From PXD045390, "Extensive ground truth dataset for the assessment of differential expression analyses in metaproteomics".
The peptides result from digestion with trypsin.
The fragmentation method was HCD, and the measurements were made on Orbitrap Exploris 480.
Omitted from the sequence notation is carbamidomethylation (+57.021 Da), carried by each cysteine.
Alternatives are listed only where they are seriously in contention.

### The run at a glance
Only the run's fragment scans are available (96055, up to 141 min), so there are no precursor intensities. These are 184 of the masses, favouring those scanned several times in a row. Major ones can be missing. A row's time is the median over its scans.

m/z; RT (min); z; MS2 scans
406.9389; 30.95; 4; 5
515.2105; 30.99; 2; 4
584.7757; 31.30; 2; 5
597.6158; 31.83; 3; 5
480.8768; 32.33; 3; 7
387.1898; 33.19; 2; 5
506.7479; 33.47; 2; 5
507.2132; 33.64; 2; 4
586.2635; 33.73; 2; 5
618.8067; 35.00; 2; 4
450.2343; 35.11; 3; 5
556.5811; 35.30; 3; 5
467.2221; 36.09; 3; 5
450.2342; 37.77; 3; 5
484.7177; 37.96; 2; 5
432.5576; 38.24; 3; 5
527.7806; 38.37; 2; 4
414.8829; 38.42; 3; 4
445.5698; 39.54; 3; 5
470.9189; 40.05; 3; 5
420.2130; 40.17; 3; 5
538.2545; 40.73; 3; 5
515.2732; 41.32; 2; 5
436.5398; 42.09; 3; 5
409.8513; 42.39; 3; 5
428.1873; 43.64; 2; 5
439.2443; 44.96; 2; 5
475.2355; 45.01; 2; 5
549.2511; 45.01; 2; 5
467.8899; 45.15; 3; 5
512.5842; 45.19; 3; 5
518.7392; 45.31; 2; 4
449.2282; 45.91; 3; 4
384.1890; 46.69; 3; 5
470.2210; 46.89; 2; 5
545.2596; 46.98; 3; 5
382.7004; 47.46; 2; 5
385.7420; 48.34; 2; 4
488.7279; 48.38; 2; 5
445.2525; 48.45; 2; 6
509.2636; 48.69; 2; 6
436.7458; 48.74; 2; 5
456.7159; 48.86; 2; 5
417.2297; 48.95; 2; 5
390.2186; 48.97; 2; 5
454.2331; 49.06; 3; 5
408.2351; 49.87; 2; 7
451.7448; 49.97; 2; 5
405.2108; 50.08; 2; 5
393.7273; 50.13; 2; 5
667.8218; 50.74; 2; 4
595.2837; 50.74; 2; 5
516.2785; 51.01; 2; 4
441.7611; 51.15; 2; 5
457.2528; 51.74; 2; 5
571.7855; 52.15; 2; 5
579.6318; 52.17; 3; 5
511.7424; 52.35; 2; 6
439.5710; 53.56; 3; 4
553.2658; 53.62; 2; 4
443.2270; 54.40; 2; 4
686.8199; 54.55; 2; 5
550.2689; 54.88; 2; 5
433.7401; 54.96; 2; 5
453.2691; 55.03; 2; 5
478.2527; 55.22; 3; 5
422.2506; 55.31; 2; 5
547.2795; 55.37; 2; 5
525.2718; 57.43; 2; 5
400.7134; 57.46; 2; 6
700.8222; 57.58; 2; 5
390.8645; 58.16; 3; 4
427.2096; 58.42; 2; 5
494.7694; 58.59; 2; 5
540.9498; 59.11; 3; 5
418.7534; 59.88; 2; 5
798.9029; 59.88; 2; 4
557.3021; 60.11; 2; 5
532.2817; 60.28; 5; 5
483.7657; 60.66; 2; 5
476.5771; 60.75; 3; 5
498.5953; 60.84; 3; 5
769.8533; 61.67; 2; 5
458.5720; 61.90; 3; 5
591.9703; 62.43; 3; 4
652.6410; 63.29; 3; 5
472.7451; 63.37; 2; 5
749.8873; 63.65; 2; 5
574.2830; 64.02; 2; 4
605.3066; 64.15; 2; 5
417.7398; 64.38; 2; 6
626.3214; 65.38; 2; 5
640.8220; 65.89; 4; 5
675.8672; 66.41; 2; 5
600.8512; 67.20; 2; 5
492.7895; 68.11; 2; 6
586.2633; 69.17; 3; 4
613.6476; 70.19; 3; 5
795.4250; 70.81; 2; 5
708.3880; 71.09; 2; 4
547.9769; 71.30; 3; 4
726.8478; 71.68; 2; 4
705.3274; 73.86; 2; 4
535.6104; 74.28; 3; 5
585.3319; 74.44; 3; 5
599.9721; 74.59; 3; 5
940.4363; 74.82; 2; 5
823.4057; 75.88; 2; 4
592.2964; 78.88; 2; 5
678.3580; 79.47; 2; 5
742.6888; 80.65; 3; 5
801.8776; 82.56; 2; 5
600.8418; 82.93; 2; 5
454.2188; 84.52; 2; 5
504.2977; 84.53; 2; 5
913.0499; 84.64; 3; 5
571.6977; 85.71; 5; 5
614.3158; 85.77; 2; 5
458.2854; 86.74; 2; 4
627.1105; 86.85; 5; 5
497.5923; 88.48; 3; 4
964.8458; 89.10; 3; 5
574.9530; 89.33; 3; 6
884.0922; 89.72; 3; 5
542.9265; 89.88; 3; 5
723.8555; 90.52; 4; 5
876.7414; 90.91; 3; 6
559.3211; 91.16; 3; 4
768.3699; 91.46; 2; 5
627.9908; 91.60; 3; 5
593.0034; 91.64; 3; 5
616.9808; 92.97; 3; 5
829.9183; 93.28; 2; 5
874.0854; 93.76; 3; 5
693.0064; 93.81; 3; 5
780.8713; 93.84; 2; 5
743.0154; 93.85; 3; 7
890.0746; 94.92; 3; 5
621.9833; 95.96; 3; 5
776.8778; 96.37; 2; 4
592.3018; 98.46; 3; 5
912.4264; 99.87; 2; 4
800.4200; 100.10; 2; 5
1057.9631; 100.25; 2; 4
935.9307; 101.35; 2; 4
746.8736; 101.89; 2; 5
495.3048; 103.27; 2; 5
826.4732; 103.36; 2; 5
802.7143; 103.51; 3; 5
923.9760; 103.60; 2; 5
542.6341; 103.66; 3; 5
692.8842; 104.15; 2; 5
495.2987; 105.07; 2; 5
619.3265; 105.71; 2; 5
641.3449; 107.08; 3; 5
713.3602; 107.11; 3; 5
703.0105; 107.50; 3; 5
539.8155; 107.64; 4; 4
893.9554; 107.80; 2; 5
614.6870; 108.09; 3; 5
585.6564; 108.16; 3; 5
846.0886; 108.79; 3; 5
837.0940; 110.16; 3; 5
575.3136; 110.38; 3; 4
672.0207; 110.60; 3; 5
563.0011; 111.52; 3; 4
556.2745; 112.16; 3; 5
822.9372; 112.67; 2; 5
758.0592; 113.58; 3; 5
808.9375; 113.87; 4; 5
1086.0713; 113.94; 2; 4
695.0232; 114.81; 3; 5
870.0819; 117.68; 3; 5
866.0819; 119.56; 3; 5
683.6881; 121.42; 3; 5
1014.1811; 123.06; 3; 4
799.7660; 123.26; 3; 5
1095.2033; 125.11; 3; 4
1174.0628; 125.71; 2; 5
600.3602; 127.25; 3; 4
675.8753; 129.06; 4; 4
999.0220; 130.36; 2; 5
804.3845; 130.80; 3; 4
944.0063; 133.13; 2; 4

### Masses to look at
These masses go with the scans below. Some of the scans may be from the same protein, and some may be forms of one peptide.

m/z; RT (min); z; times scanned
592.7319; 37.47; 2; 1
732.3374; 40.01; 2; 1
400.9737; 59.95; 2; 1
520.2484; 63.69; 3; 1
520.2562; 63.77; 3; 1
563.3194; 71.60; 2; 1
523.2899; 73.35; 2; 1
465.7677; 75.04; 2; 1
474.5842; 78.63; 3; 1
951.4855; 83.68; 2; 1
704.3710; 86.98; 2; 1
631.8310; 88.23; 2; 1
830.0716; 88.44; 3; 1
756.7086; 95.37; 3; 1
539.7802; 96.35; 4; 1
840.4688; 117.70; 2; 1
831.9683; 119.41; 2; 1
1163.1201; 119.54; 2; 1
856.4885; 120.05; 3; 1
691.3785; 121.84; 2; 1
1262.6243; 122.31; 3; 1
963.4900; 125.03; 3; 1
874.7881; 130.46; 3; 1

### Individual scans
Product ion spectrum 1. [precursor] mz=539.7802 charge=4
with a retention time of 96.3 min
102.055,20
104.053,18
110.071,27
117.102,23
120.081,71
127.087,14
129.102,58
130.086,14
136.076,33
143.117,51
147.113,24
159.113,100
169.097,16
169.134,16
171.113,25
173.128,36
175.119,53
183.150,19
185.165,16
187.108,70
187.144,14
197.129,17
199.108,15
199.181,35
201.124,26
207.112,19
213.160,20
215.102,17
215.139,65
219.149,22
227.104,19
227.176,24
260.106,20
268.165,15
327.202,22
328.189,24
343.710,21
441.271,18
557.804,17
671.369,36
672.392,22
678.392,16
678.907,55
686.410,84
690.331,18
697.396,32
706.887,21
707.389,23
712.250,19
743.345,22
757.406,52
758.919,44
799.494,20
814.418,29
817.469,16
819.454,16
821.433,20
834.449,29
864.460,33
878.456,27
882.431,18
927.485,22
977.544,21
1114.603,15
Proposed peptide: VSVDNGATAGAVHLLDDAFKR
Probability: 0.99
Source protein: Transmembrane protein (RL3501, Q1MDI8, Rhizobium johnstonii)
Labelled peaks: y(1) +R at 175.119; y(7) at 864.460; y(8) +L at 977.544; y(9) +H at 1114.603; y(9)++ at 557.804; y(12)++ +GAV at 671.369; y(13)++ +A at 706.887; y(14)++ +T at 757.406; y(16)++ +GA at 821.433; y(17)++ +N at 878.456; b(2) +VS at 187.108; b(2)-H2O at 169.097; b(3)-H2O at 268.165; a(2) at 159.113; Imm-H at 110.071; Imm-F at 120.081; y(13)++ iso1 at 707.389

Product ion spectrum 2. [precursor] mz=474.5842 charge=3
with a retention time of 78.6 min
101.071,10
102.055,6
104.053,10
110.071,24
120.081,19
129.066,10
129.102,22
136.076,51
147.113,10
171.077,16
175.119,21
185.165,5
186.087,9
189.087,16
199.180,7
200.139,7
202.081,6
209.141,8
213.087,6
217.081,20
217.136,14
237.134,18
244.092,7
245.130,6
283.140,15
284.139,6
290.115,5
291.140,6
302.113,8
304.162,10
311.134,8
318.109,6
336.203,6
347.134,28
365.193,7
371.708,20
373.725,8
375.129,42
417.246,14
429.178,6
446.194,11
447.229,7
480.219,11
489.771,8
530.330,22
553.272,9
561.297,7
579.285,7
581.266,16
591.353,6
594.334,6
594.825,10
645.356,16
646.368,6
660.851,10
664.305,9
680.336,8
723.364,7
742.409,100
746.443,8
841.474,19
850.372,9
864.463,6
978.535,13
Proposed peptide: TDQVHVPDLLER
Probability: 0.99
Source protein: Transmembrane protein (RL3501, Q1MDI8, Rhizobium johnstonii)
Labelled peaks: y(1) +R at 175.119; y(2) +E at 304.162; y(3) +L at 417.246; y(4) +L at 530.330; y(5) +D at 645.356; y(6) +P at 742.409; y(6)++ at 371.708; y(7) +V at 841.474; y(8) +H at 978.535; y(8)++ at 489.771; y(11)++ +DQV at 660.851; b(2) +TD at 217.081; b(5) +QVH at 581.266; b(5)++ at 291.140; b(6) +V at 680.336; y(10)-H2O++ at 594.334; y(10)-NH3++ at 594.825; a(2) at 189.087; a(5) at 553.272; int(VH-CO) at 209.141; int(PD) at 213.087; int(VH) at 237.134; int(DQ) at 244.092; int(VHV) at 336.203; int(QVH) at 365.193; int(DQVH) at 480.219; Imm-Q at 101.071; Imm-E at 102.055; Imm-H at 110.071

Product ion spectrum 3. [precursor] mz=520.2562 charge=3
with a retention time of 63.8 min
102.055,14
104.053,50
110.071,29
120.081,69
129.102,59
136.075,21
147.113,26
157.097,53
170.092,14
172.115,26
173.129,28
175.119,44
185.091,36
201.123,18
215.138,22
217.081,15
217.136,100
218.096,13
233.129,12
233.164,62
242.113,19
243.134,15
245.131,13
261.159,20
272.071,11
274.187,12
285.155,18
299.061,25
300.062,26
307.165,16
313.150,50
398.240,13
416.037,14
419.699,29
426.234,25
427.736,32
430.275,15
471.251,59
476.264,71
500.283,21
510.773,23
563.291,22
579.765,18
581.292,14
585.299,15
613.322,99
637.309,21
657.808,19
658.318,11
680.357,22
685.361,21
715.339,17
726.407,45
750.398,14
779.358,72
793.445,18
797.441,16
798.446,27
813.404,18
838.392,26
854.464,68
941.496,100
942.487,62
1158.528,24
Proposed peptide: MIGVSEEDITHAEK
Probability: 0.90
Source protein: Uncharacterized protein (RL3913, Q1MCC8, Rhizobium johnstonii)
Labelled peaks: y(1) +K at 147.113; y(5) at 585.299; y(7) +DI at 813.404; y(10) +SEE at 1158.528; y(10)++ at 579.765; y(12)++ +GV at 657.808; b(2) +MI at 245.131; y(1)-H2O at 129.102; a(2) at 217.136; Imm-E at 102.055; Imm-M at 104.053; Imm-H at 110.071

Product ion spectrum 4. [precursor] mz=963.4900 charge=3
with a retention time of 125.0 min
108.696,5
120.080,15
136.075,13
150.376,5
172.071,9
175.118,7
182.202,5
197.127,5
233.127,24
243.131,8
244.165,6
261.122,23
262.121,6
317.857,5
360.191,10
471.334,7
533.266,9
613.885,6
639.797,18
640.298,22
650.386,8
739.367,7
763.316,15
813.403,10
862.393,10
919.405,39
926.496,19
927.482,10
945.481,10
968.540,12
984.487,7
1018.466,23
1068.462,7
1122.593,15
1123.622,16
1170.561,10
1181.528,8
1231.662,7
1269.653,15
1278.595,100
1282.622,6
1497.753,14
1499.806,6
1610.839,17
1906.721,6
Proposed peptide: LPPSVGVFEPVFNGGIPYVGVDDTEGAR
Probability: 0.90
Source protein: LacI family transcriptional regulator (RL4175, Q1MBL9, Rhizobium johnstonii)
Labelled peaks: y(1) +R at 175.118; y(5) at 533.266; y(7) +DD at 763.316; y(8) +V at 862.393; y(9) +G at 919.405; y(10) +V at 1018.466; y(11) +Y at 1181.528; y(12) +P at 1278.595; y(12)++ at 639.797; b(7) at 650.386; b(9) +FE at 926.496; b(11) +PV at 1122.593; b(15) at 1497.753; b(16) +I at 1610.839; y(25)-NH3++ at 1282.622; int(NG) at 172.071; int(PV) at 197.127; int(PY-CO) at 233.127; int(PY) at 261.122; int(PYV) at 360.191; Imm-F at 120.080; Imm-Y at 136.075; y(12)++ iso1 at 640.298

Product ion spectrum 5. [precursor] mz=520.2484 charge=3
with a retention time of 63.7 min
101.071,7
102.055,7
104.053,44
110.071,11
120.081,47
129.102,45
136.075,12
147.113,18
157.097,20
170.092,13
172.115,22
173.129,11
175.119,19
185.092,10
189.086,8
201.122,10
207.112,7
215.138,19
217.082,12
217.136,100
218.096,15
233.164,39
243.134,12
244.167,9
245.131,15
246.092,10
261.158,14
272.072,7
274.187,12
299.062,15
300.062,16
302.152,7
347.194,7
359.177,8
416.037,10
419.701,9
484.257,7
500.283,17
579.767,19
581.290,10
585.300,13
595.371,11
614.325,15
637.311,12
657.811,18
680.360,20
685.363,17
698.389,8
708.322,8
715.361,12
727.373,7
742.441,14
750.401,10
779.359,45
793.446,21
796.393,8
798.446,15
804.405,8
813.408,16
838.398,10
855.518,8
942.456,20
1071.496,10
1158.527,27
Same precursor as scan 3 and at about the same time. Shared peaks include scan 3's b(2), y(1), y(5), y(7), y(10), y(10)++ and y(12)++.
Proposed peptide: MIGVSEEDITHAEK
Probability: 0.90
Source protein: Uncharacterized protein (RL3913, Q1MCC8, Rhizobium johnstonii)
Labelled peaks: y(1) +K at 147.113; y(3) +AE at 347.194; y(4) +H at 484.257; y(5) +T at 585.300; y(6) +I at 698.389; y(7) +D at 813.408; y(8) +E at 942.456; y(9) +E at 1071.496; y(10) +S at 1158.527; y(10)++ at 579.767; y(12)++ +GV at 657.811; b(2) +MI at 245.131; b(3) +G at 302.152; y(1)-H2O at 129.102; y(7)-NH3 at 796.393; a(2) at 217.136; Imm-E at 102.055; Imm-M at 104.053; Imm-H at 110.071
Apparently also in the isolation window: NMLVSYSPK, charge 2, m/z 519.77; its peaks: y(2) at 244.167; b(2) at 246.092; b(3) at 359.177; y(5) at 581.290; y(6) at 680.360; y(7) at 793.446

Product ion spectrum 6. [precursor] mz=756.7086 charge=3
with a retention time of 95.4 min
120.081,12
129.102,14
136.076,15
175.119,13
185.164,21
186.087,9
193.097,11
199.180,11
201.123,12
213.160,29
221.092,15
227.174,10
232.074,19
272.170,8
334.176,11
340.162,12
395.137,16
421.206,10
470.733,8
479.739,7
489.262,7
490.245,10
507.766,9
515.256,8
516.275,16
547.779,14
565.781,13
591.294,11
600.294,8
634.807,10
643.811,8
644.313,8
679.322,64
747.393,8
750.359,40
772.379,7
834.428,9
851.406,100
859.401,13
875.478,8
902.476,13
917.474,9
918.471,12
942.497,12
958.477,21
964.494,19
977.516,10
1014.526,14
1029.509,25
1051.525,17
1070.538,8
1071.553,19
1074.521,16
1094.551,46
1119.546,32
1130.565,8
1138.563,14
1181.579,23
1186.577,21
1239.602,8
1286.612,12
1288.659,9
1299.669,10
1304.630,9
Proposed peptide: ADFRPGQSVATSSITAPFEMR
Probability: 0.99
Source protein: Transmembrane protein (RL3501, Q1MDI8, Rhizobium johnstonii)
Labelled peaks: y(1) +R at 175.119; y(5) at 679.322; y(5)++ at 340.162; y(6) +A at 750.359; y(7) +T at 851.406; y(8) +I at 964.494; y(9) +S at 1051.525; y(10) +S at 1138.563; y(11) +T at 1239.602; b(4) at 490.245; b(6) +PG at 644.313; b(7) +Q at 772.379; b(8) +S at 859.401; b(9) +V at 958.477; b(9)++ at 479.739; b(10) +A at 1029.509; b(10)++ at 515.256; b(11) +T at 1130.565; b(11)++ at 565.781; b(13) +SS at 1304.630; b(18)++ at 917.474; b(8)-H2O++ at 421.206; b(9)-H2O++ at 470.733; b(12)-H2O++ at 600.294; b(13)-H2O at 1286.612; b(13)-H2O++ at 643.811; int(GQ) at 186.087; int(SI) at 201.123; Imm-F at 120.081

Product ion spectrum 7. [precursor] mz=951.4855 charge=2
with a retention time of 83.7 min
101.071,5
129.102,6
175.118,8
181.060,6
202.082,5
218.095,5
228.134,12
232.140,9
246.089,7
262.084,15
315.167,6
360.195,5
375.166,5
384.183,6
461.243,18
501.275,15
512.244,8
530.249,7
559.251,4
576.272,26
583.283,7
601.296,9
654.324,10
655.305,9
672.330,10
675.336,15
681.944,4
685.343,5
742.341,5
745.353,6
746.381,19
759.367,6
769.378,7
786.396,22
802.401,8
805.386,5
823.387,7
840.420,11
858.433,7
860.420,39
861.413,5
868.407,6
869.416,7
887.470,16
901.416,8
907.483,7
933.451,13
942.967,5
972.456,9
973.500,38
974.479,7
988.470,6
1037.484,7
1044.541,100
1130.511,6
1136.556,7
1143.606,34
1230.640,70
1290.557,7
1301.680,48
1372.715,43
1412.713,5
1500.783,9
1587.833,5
Proposed peptide: LNSSQAASVALNAVDTQGR
Probability: 0.99
Source protein: Transmembrane protein (RL3501, Q1MDI8, Rhizobium johnstonii)
Labelled peaks: y(1) +R at 175.118; y(2) +G at 232.140; y(3) +Q at 360.195; y(4) +T at 461.243; y(5) +D at 576.272; y(6) +V at 675.336; y(7) +A at 746.381; y(8) +N at 860.420; y(9) +L at 973.500; y(10) +A at 1044.541; y(11) +V at 1143.606; y(12) +S at 1230.640; y(13) +A at 1301.680; y(14) +A at 1372.715; y(15) +Q at 1500.783; y(16) +S at 1587.833; b(2) +LN at 228.134; b(3) +S at 315.167; b(5) +SQ at 530.249; b(6) +A at 601.296; b(7) +A at 672.330; b(8) +S at 759.367; b(9) +V at 858.433; y(5)-NH3 at 559.251; b(4)-H2O at 384.183; b(5)-H2O at 512.244; b(6)-H2O at 583.283; b(7)-H2O at 654.324; b(7)-NH3 at 655.305; b(8)-NH3 at 742.341; b(9)-H2O at 840.420; prec-NH3++ at 942.967; int(NS) at 202.082; Imm-Q at 101.071

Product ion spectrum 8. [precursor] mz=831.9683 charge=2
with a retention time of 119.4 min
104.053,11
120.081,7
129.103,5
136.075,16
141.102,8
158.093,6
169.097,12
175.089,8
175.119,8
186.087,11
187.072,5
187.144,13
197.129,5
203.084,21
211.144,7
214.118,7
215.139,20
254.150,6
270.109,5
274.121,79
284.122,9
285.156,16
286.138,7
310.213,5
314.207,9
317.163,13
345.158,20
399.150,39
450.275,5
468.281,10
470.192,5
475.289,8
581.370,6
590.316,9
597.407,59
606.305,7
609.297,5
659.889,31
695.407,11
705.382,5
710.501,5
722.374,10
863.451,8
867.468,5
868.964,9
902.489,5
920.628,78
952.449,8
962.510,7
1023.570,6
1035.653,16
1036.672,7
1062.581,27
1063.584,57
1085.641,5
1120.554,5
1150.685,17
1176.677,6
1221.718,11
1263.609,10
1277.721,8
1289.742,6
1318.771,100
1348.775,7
Proposed peptide: MAAAPADDPLIPVILR
Probability: 0.99
Source protein: Transmembrane protein (RL3501, Q1MDI8, Rhizobium johnstonii)
Labelled peaks: y(1) +R at 175.119; y(5) at 597.407; y(8) +PLI at 920.628; y(9) +D at 1035.653; y(10) +D at 1150.685; y(11) +A at 1221.718; y(12) +P at 1318.771; y(12)++ at 659.889; y(13)++ +A at 695.407; b(2) +MA at 203.084; b(3) +A at 274.121; b(4) +A at 345.158; y(1)-NH3 at 158.093; a(2) at 175.089; a(4) at 317.163; int(AP-CO) at 141.102; int(AP) at 169.097; int(AD) at 187.072; int(PV) at 197.129; int(PL) at 211.144; int(AAA) at 214.118; int(PAD) at 284.122; int(IPV) at 310.213; int(PADD) at 399.150; Imm-M at 104.053

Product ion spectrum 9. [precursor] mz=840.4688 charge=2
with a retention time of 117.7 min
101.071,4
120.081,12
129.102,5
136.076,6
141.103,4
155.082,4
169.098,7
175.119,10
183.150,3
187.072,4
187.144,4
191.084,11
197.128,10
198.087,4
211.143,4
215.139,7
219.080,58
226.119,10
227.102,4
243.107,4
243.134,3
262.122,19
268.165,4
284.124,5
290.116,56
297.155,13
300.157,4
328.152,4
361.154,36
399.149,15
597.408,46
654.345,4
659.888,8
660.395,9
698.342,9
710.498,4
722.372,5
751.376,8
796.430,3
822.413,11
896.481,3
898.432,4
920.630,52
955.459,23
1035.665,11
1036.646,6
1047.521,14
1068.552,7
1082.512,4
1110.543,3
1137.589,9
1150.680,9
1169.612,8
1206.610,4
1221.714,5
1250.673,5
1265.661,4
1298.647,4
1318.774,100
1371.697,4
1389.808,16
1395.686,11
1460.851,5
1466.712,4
Proposed peptide: M[Oxidation]AAAPADDPLIPVILR as its M+1 isotope
Probability: 0.99
Source protein: Transmembrane protein (RL3501, Q1MDI8, Rhizobium johnstonii)
Labelled peaks: y(1) +R at 175.119; y(5) at 597.408; y(6) +I at 710.498; y(8) +PL at 920.630; y(9) +D at 1035.665; y(10) +D at 1150.680; y(11) +A at 1221.714; y(12) +P at 1318.774; y(12)++ at 659.888; y(13) +A at 1389.808; y(14) +A at 1460.851; b(2) +M[Oxidation]A at 219.080; b(3) +A at 290.116; b(4) +A at 361.154; b(11) at 1082.512; b(2)-CH4SO at 155.082; b(3)-CH4SO at 226.119; b(4)-CH4SO at 297.155; a(2) at 191.084; a(3) at 262.122; int(AP-CO) at 141.103; int(AP) at 169.098; int(PL-CO) at 183.150; int(AD) at 187.072; int(PV) at 197.128; int(PL) at 211.143; int(PAD) at 284.124; int(PADD) at 399.149; y(12)++ iso1 at 660.395

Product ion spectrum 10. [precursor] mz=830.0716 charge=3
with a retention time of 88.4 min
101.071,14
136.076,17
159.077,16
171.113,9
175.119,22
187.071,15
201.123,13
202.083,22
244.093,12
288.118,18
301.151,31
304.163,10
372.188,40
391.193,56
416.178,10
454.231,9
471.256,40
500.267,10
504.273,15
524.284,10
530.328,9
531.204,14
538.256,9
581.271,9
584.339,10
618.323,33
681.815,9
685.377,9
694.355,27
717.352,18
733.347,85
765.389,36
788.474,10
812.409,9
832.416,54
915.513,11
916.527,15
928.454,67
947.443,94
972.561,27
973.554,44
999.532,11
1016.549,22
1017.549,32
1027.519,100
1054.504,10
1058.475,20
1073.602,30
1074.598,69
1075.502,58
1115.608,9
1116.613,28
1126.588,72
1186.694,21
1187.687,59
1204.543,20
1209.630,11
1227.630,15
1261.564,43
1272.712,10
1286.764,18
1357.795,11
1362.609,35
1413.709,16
Proposed peptide: LDNTHLAYVVTGEQDVDNISER
Probability: 0.99
Source protein: Transmembrane protein (RL3501, Q1MDI8, Rhizobium johnstonii)
Labelled peaks: y(1) +R at 175.119; y(2) +E at 304.163; y(3) +S at 391.193; y(4) +I at 504.273; y(5) +N at 618.323; y(6) +D at 733.347; y(7) +V at 832.416; y(8) +D at 947.443; y(9) +Q at 1075.502; y(9)++ at 538.256; y(10) +E at 1204.543; y(11) +G at 1261.564; y(12) +T at 1362.609; y(12)++ at 681.815; b(5) at 581.271; b(6) +L at 694.355; b(7) +A at 765.389; b(8) +Y at 928.454; b(9) +V at 1027.519; b(10) +V at 1126.588; b(11) +T at 1227.630; b(13) +GE at 1413.709; y(5)-NH3++ at 301.151; y(9)-NH3 at 1058.475; b(11)-H2O at 1209.630; a(2) at 201.123; a(9) at 999.532; int(TG) at 159.077; int(GE) at 187.071; int(QD) at 244.093; int(TGE) at 288.118; int(TGEQ) at 416.178; Imm-Q at 101.071; Imm-Y at 136.076
Apparently also in the isolation window: SNVAVITGGASGIGLAAAK, charge 2, m/z 828.97; its peaks: b(2) at 202.083; b(4) at 372.188; b(5) at 471.256; y(6) at 530.328; b(6) at 584.339; y(13) at 1073.602

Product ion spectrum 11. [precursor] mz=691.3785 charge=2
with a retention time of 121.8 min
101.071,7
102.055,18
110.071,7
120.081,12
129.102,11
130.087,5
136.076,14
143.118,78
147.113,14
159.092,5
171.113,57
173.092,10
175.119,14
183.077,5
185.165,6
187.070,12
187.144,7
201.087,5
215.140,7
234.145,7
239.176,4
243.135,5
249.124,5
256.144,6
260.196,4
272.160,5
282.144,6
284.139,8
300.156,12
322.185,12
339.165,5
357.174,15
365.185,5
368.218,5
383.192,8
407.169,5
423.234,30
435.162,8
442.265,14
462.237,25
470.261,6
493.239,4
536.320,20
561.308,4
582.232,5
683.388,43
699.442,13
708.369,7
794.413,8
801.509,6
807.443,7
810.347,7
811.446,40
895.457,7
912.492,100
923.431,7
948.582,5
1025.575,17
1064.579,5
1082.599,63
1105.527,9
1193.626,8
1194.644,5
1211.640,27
Proposed peptide: GLEGLTQFLTFR
Probability: 0.99
Source protein: Transmembrane protein (RL3501, Q1MDI8, Rhizobium johnstonii)
Labelled peaks: y(1) +R at 175.119; y(2) +F at 322.185; y(3) +T at 423.234; y(4) +L at 536.320; y(5) +F at 683.388; y(6) +Q at 811.446; y(7) +T at 912.492; y(8) +L at 1025.575; y(9) +G at 1082.599; y(10) +E at 1211.640; b(2) +GL at 171.113; b(3) +E at 300.156; b(4) +G at 357.174; b(5) +L at 470.261; y(6)-NH3 at 794.413; y(9)-H2O at 1064.579; y(10)-H2O at 1193.626; b(3)-H2O at 282.144; b(4)-H2O at 339.165; a(2) at 143.118; a(3) at 272.160; a(5) at 442.265; int(EG) at 187.070; int(LT-CO) at 187.144; int(LT) at 215.140; int(LE) at 243.135; int(TF) at 249.124; Imm-Q at 101.071; Imm-E at 102.055; Imm-F at 120.081

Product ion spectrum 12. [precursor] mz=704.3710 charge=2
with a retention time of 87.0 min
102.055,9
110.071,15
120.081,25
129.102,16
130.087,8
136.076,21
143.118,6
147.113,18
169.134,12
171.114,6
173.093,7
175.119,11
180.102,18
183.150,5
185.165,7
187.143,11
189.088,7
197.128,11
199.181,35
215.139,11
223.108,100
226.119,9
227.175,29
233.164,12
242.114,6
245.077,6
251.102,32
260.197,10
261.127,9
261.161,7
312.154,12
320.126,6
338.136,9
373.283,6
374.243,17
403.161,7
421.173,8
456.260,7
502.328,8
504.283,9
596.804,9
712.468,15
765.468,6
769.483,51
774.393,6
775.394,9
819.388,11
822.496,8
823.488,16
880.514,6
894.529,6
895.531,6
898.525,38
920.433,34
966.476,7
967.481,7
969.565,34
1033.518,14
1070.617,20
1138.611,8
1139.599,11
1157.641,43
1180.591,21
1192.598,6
Proposed peptide: SYSTAEGPIEILK
Probability: 0.99
Source protein: Transmembrane attachment-related protein (pRL90312, Q1M8D3, Rhizobium johnstonii)
Labelled peaks: y(1) +K at 147.113; y(2) +L at 260.197; y(3) +I at 373.283; y(4) +E at 502.328; y(6) +PI at 712.468; y(7) +G at 769.483; y(8) +E at 898.525; y(9) +A at 969.565; y(10) +T at 1070.617; y(11) +S at 1157.641; b(2) +SY at 251.102; b(3) +S at 338.136; y(1)-H2O at 129.102; y(1)-NH3 at 130.087; y(8)-H2O at 880.514; b(3)-H2O at 320.126; b(4)-H2O at 421.173; a(2) at 223.108; int(TA) at 173.093; int(ST) at 189.088; Imm-E at 102.055; Imm-Y at 136.076
Apparently also in the isolation window: IIFITDEAGAAASK, charge 2, m/z 703.88; its peaks: b(2) at 227.175; b(3) at 374.243; y(6) at 504.283; y(9) at 819.388; y(10) at 920.433; y(11) at 1033.518; y(12) at 1180.591

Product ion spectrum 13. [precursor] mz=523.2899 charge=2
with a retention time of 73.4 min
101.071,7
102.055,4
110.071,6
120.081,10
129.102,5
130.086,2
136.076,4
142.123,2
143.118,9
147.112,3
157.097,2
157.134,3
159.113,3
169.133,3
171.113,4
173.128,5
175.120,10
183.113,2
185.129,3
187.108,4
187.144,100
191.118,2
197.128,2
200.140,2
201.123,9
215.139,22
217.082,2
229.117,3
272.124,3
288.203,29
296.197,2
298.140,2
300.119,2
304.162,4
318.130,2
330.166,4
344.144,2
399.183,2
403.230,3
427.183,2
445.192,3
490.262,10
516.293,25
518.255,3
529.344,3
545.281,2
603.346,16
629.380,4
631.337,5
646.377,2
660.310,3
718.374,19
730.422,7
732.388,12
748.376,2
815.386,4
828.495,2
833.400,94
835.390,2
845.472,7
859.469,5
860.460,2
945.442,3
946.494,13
Proposed peptide: VSETLPPFR
Probability: 0.99
Source protein: Transmembrane protein (RL3501, Q1MDI8, Rhizobium johnstonii)
Labelled peaks: y(1) +R at 175.120; y(4) +PPF at 516.293; y(5) +L at 629.380; y(6) +T at 730.422; y(7) +E at 859.469; y(8) +S at 946.494; b(2) +VS at 187.108; b(3)-H2O at 298.140; b(4)-H2O at 399.183; a(2) at 159.113; Imm-E at 102.055; Imm-F at 120.081
Apparently also in the isolation window: TLDDLSDIR, charge 2, m/z 524.27; its peaks: b(2) at 215.139; y(2) at 288.203; b(3) at 330.166; y(3) at 403.230; b(4) at 445.192; y(4) at 490.262; y(5) at 603.346; y(6) at 718.374; y(7) at 833.400

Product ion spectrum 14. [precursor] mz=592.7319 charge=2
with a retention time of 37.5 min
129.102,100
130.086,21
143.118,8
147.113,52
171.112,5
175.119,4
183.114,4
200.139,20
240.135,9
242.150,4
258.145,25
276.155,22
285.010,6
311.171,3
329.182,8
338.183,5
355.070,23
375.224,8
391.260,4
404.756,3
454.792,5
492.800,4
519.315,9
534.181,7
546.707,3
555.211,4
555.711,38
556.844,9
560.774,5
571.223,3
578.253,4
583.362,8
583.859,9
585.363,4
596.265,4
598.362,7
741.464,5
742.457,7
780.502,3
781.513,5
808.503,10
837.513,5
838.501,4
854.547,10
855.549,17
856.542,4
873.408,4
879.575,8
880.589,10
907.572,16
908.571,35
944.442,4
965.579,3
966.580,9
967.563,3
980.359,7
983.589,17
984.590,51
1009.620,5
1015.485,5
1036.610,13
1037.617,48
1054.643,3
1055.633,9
Proposed peptide: not identified
Some peaks fit a peptide that may have been co-isolated: AKEIRPIVEK, charge 2, m/z 591.86; its peaks: y(1) at 147.113; b(2) at 200.139; y(2) at 276.155; b(3) at 329.182; y(3) at 375.224; y(5) at 585.363; y(6) at 741.464; b(7) at 808.503; y(7) at 854.547; b(8) at 907.572; y(8) at 983.589; b(9) at 1036.610

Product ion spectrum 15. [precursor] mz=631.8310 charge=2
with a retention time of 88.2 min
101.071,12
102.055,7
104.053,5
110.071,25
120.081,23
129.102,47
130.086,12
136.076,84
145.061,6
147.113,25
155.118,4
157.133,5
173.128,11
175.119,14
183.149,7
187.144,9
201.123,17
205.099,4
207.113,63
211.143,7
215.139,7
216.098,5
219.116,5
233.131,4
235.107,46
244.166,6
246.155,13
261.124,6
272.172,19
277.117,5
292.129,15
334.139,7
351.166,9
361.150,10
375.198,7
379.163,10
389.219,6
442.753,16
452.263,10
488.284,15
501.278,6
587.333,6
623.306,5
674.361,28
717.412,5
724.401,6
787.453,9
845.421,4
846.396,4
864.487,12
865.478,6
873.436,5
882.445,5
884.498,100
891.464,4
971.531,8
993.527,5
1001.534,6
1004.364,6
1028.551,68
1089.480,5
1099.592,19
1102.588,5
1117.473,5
Proposed peptide: YAGSPLWIEAR
Probability: 0.99
Source protein: Transmembrane protein (RL3501, Q1MDI8, Rhizobium johnstonii)
Labelled peaks: y(1) +R at 175.119; y(2) +A at 246.155; y(3) +E at 375.198; y(4) +I at 488.284; y(5) +W at 674.361; y(6) +L at 787.453; y(7) +P at 884.498; y(7)++ at 442.753; y(8) +S at 971.531; y(9) +G at 1028.551; y(10) +A at 1099.592; b(2) +YA at 235.107; b(3) +G at 292.129; b(4) +S at 379.163; b(4)-H2O at 361.150; a(2) at 207.113; a(4) at 351.166; int(GS) at 145.061; int(PL-CO) at 183.149; int(PL) at 211.143; int(AGS) at 216.098; Imm-E at 102.055; Imm-Y at 136.076
Apparently also in the isolation window: KSFQEAVTHFETLAGVK, charge 3, m/z 631.34; its peaks: y(1) at 147.113; y(7) at 717.412; y(8) at 864.487; y(9) at 1001.534; y(10) at 1102.588

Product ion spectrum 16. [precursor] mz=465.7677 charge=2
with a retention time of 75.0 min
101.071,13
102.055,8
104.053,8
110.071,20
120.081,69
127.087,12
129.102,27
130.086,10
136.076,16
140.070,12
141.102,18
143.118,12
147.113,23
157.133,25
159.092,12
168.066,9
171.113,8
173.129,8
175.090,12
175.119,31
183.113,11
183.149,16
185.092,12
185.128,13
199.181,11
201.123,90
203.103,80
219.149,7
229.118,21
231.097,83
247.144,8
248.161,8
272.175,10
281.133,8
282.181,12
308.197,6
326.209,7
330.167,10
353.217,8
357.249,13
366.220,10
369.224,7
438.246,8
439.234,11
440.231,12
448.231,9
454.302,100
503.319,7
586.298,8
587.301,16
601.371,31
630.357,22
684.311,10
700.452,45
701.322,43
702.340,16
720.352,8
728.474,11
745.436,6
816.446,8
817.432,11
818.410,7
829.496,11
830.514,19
Proposed peptide: TEVFPPLK
Probability: 0.99
Source protein: Transmembrane protein (RL3501, Q1MDI8, Rhizobium johnstonii)
Labelled peaks: y(1) +K at 147.113; y(3) +PL at 357.249; y(4) +P at 454.302; y(5) +F at 601.371; b(2) +TE at 231.097; b(3) +V at 330.167; y(1)-H2O at 129.102; y(1)-NH3 at 130.086; a(2) at 203.103; int(PPL) at 308.197; Imm-E at 102.055; Imm-F at 120.081

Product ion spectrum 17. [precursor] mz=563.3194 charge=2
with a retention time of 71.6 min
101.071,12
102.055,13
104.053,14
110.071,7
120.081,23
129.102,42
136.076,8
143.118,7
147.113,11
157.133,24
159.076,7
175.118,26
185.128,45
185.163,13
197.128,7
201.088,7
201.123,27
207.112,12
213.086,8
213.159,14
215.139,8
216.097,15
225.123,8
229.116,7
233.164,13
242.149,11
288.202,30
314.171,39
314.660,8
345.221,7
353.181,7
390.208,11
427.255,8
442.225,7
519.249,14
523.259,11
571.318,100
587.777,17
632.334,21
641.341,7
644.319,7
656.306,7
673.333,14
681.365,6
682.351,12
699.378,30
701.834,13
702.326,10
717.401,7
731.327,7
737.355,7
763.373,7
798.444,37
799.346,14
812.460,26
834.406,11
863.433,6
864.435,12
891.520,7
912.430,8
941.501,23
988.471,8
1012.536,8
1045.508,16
Proposed peptide: LAELQPADLR
Probability: 0.99
Source protein: Transmembrane protein (RL3501, Q1MDI8, Rhizobium johnstonii)
Labelled peaks: y(1) +R at 175.118; y(2) +L at 288.202; y(5) +PAD at 571.318; y(6) +Q at 699.378; y(7) +L at 812.460; y(8) +E at 941.501; y(9) +A at 1012.536; b(2) +LA at 185.128; b(3) +E at 314.171; b(4) +L at 427.255; y(6)-H2O at 681.365; y(6)-NH3 at 682.351; a(2) at 157.133; int(AELQ) at 442.225; Imm-Q at 101.071; Imm-E at 102.055

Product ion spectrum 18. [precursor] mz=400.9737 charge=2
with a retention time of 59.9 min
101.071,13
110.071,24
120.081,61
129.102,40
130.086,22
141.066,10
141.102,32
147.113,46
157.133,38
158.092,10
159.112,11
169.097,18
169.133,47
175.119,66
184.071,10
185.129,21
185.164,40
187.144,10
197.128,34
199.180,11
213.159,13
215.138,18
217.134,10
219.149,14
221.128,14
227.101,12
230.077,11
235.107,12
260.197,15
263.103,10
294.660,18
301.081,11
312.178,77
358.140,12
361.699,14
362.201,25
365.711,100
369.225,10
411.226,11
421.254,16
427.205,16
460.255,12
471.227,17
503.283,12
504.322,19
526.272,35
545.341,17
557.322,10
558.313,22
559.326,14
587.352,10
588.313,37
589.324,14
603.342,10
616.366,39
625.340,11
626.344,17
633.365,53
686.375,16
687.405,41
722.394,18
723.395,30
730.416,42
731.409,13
Proposed peptide: no peptide assigned

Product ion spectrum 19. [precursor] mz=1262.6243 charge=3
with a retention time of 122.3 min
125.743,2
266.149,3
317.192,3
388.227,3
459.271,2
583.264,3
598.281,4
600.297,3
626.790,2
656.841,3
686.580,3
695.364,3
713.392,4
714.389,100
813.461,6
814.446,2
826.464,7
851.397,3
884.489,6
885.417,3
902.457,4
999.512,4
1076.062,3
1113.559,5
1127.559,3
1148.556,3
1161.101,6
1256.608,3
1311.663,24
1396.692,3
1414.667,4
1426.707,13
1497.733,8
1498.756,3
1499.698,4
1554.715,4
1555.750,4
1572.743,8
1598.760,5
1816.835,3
Proposed peptide: IQTADALIDDAESAGTPVSIAFTADPTNDAVPGTAAAAR as its M+1 isotope
Probability: 0.99
Source protein: Transmembrane protein (RL3501, Q1MDI8, Rhizobium johnstonii)
Labelled peaks: y(3) +AAR at 317.192; y(4) +A at 388.227; y(5) +A at 459.271; y(8) +PGT at 714.389; y(9) +V at 813.461; y(10) +A at 884.489; y(11) +D at 999.512; y(12) +N at 1113.559; y(14) +PT at 1311.663; y(15) +D at 1426.707; y(16) +A at 1497.733; y(17) +T at 1598.760; b(6) at 600.297; b(7) +L at 713.392; b(8) +I at 826.464; b(11) +DDA at 1127.559; b(12) +E at 1256.608; b(14) +SA at 1414.667; b(16) +GT at 1572.743; b(6)-NH3 at 583.264; b(7)-H2O at 695.364; b(16)-H2O at 1554.715; int(PTNDAV) at 598.281

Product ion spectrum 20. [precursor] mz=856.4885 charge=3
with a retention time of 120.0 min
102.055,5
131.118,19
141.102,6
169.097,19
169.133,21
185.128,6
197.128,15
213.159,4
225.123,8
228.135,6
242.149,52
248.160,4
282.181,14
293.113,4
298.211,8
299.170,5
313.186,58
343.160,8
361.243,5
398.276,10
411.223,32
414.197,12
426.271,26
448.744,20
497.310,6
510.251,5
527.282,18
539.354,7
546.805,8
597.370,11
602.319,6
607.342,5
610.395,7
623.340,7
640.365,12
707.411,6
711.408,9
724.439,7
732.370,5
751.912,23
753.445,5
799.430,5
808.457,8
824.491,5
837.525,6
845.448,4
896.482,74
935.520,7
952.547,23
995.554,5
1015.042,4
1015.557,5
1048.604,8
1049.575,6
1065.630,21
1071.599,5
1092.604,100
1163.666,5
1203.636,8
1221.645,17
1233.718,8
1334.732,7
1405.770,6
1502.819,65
Proposed peptide: LQAILANLDIPALEPVPSDHVLTK
Probability: 0.99
Source protein: Transmembrane protein (RL3501, Q1MDI8, Rhizobium johnstonii)
Labelled peaks: y(2) +TK at 248.160; y(3) +L at 361.243; y(5) +HV at 597.370; y(7) +SD at 799.430; y(8) +P at 896.482; y(8)++ at 448.744; y(9) +V at 995.554; y(10) +P at 1092.604; y(10)++ at 546.805; y(11) +E at 1221.645; y(12) +L at 1334.732; y(13) +A at 1405.770; y(14) +P at 1502.819; y(14)++ at 751.912; y(15)++ +I at 808.457; y(19)++ at 1015.042; y(20)++ +L at 1071.599; b(2) +LQ at 242.149; b(3) +A at 313.186; b(4) +I at 426.271; b(5) +L at 539.354; b(6) +A at 610.395; b(7) +N at 724.439; b(8) +L at 837.525; b(9) +D at 952.547; b(10) +I at 1065.630; b(12) +PA at 1233.718; y(11)-H2O at 1203.636; y(11)-H2O++ at 602.319; b(2)-NH3 at 225.123; b(7)-NH3 at 707.411; b(9)-NH3 at 935.520; b(10)-NH3 at 1048.604; a(4) at 398.276; int(PA-CO) at 141.102; int(PA) at 169.097; int(PV-CO) at 169.133; int(AI) at 185.128; int(PV) at 197.128; int(VL) at 213.159; int(NL) at 228.135; int(IPA) at 282.181; int(AIL) at 298.211; int(LAN) at 299.170; int(NLD) at 343.160; int(PALE) at 411.223; int(ANLD) at 414.197; int(PALEPV) at 607.342; Imm-E at 102.055

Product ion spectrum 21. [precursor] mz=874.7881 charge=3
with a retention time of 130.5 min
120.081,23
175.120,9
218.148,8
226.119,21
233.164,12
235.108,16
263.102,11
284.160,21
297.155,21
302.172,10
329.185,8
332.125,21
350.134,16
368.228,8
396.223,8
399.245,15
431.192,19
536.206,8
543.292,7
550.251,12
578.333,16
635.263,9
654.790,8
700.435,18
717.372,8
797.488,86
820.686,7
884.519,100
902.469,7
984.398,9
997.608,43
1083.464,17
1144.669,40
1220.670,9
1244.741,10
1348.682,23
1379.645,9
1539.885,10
Proposed peptide: DFSVTGFDDVPQAVFISPPLTTIR
Probability: 0.90
Source protein: LacI family transcriptional regulator (RL4175, Q1MBL9, Rhizobium johnstonii)
Labelled peaks: y(1) +R at 175.120; y(6) at 700.435; y(7) +P at 797.488; y(7)++ at 399.245; y(8) +S at 884.519; y(9) +I at 997.608; y(10) +F at 1144.669; y(14) at 1539.885; b(2) +DF at 263.102; b(3) +S at 350.134; b(5) +VT at 550.251; b(9) at 984.398; b(10) +V at 1083.464; b(3)-H2O at 332.125; b(4)-H2O at 431.192; a(2) at 235.108; int(PQ) at 226.119; int(PQA) at 297.155; int(VPQA) at 396.223; int(PQAVF) at 543.292; Imm-F at 120.081

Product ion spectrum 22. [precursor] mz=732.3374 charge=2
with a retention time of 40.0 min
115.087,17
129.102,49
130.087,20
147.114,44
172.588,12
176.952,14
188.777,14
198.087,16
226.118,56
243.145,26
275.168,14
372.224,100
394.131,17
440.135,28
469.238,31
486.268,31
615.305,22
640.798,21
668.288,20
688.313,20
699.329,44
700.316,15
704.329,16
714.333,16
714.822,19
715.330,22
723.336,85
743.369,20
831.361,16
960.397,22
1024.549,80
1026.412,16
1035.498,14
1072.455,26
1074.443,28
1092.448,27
Proposed peptide: none found

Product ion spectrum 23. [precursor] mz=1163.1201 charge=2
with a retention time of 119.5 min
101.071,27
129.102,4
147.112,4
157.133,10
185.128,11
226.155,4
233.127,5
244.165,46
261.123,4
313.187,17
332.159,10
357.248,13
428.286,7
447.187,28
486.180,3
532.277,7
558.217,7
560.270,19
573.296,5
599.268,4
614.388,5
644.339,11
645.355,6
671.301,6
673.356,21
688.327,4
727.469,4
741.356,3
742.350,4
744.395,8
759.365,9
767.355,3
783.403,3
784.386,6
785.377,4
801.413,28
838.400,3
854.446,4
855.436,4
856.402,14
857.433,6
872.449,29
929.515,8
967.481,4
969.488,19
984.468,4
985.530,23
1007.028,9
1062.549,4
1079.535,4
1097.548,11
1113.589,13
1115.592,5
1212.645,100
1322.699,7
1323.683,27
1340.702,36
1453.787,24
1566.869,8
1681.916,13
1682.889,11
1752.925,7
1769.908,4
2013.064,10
Proposed peptide: ALQPYADLIQPADSDLSVAIPK
Probability: 0.99
Source protein: Transmembrane protein (RL3501, Q1MDI8, Rhizobium johnstonii)
Labelled peaks: y(1) +K at 147.112; y(2) +P at 244.165; y(3) +I at 357.248; y(4) +A at 428.286; y(6) +SV at 614.388; y(7) +L at 727.469; y(11) at 1115.592; y(12) +P at 1212.645; y(13) +Q at 1340.702; y(14) +I at 1453.787; y(15) +L at 1566.869; y(17) +AD at 1752.925; y(19) +PY at 2013.064; y(19)++ at 1007.028; b(2) +AL at 185.128; b(3) +Q at 313.187; b(6) +PYA at 644.339; b(7) +D at 759.365; b(8) +L at 872.449; b(9) +I at 985.530; b(10) +Q at 1113.589; y(1)-H2O at 129.102; y(2)-H2O at 226.155; y(13)-H2O at 1322.699; y(13)-NH3 at 1323.683; y(20)-NH3++ at 1062.549; b(7)-H2O at 741.356; b(8)-H2O at 854.446; a(2) at 157.133; int(PY-CO) at 233.127; int(PY) at 261.123; int(PYA) at 332.159; int(PYAD) at 447.187; int(PADSD) at 486.180; int(PYADL) at 560.270; int(PADSDL) at 599.268; int(PYADLI) at 673.356; Imm-Q at 101.071

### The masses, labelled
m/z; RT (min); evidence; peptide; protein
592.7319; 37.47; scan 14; no label; -
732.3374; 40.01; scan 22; no label; -
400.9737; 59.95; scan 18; no label; -
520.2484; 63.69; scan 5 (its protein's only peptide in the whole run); MIGVSEEDITHAEK; Uncharacterized protein (Q1MCC8) (rests on one peptide)
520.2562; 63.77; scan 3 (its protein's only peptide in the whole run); MIGVSEEDITHAEK; Uncharacterized protein (Q1MCC8) (rests on one peptide)
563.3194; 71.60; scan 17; LAELQPADLR; Transmembrane protein (Q1MDI8)
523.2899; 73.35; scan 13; VSETLPPFR; Transmembrane protein (Q1MDI8)
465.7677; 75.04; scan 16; TEVFPPLK; Transmembrane protein (Q1MDI8)
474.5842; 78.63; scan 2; TDQVHVPDLLER; Transmembrane protein (Q1MDI8)
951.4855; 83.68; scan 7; LNSSQAASVALNAVDTQGR; Transmembrane protein (Q1MDI8)
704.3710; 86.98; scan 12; SYSTAEGPIEILK; Transmembrane attachment-related protein (Q1M8D3)
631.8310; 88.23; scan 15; YAGSPLWIEAR; Transmembrane protein (Q1MDI8)
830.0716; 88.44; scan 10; LDNTHLAYVVTGEQDVDNISER; Transmembrane protein (Q1MDI8)
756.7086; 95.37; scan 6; ADFRPGQSVATSSITAPFEMR; Transmembrane protein (Q1MDI8)
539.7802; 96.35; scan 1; VSVDNGATAGAVHLLDDAFKR; Transmembrane protein (Q1MDI8)
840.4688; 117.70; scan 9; M[Oxidation]AAAPADDPLIPVILR as its M+1 isotope; Transmembrane protein (Q1MDI8)
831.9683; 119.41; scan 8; MAAAPADDPLIPVILR; Transmembrane protein (Q1MDI8)
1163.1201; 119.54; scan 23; ALQPYADLIQPADSDLSVAIPK; Transmembrane protein (Q1MDI8)
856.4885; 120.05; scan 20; LQAILANLDIPALEPVPSDHVLTK; Transmembrane protein (Q1MDI8)
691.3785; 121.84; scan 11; GLEGLTQFLTFR; Transmembrane protein (Q1MDI8)
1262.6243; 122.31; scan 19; IQTADALIDDAESAGTPVSIAFTADPTNDAVPGTAAAAR as its M+1 isotope; Transmembrane protein (Q1MDI8)
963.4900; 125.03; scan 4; LPPSVGVFEPVFNGGIPYVGVDDTEGAR; LacI family transcriptional regulator (Q1MBL9)
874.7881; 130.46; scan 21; DFSVTGFDDVPQAVFISPPLTTIR; LacI family transcriptional regulator (Q1MBL9)

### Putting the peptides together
- Scans 1, 2, 6, 7, 8, 9, 10, 11, 13, 15, 16, 17, 19, 20 and 23: 14 peptides of Transmembrane protein (RL3501, Q1MDI8, Rhizobium johnstonii). These scans cover residues 36-43, 113-151, 204-213, 242-260, 267-287, 293-313, 340-361, 404-419, 540-548, 696-729, 806-829, 841-851 and 923-934 of its 937 residues.
- Scans 4 and 21: 2 peptides of LacI family transcriptional regulator (RL4175, Q1MBL9, Rhizobium johnstonii). These scans cover residues 142-169 and 270-293 of its 343 residues.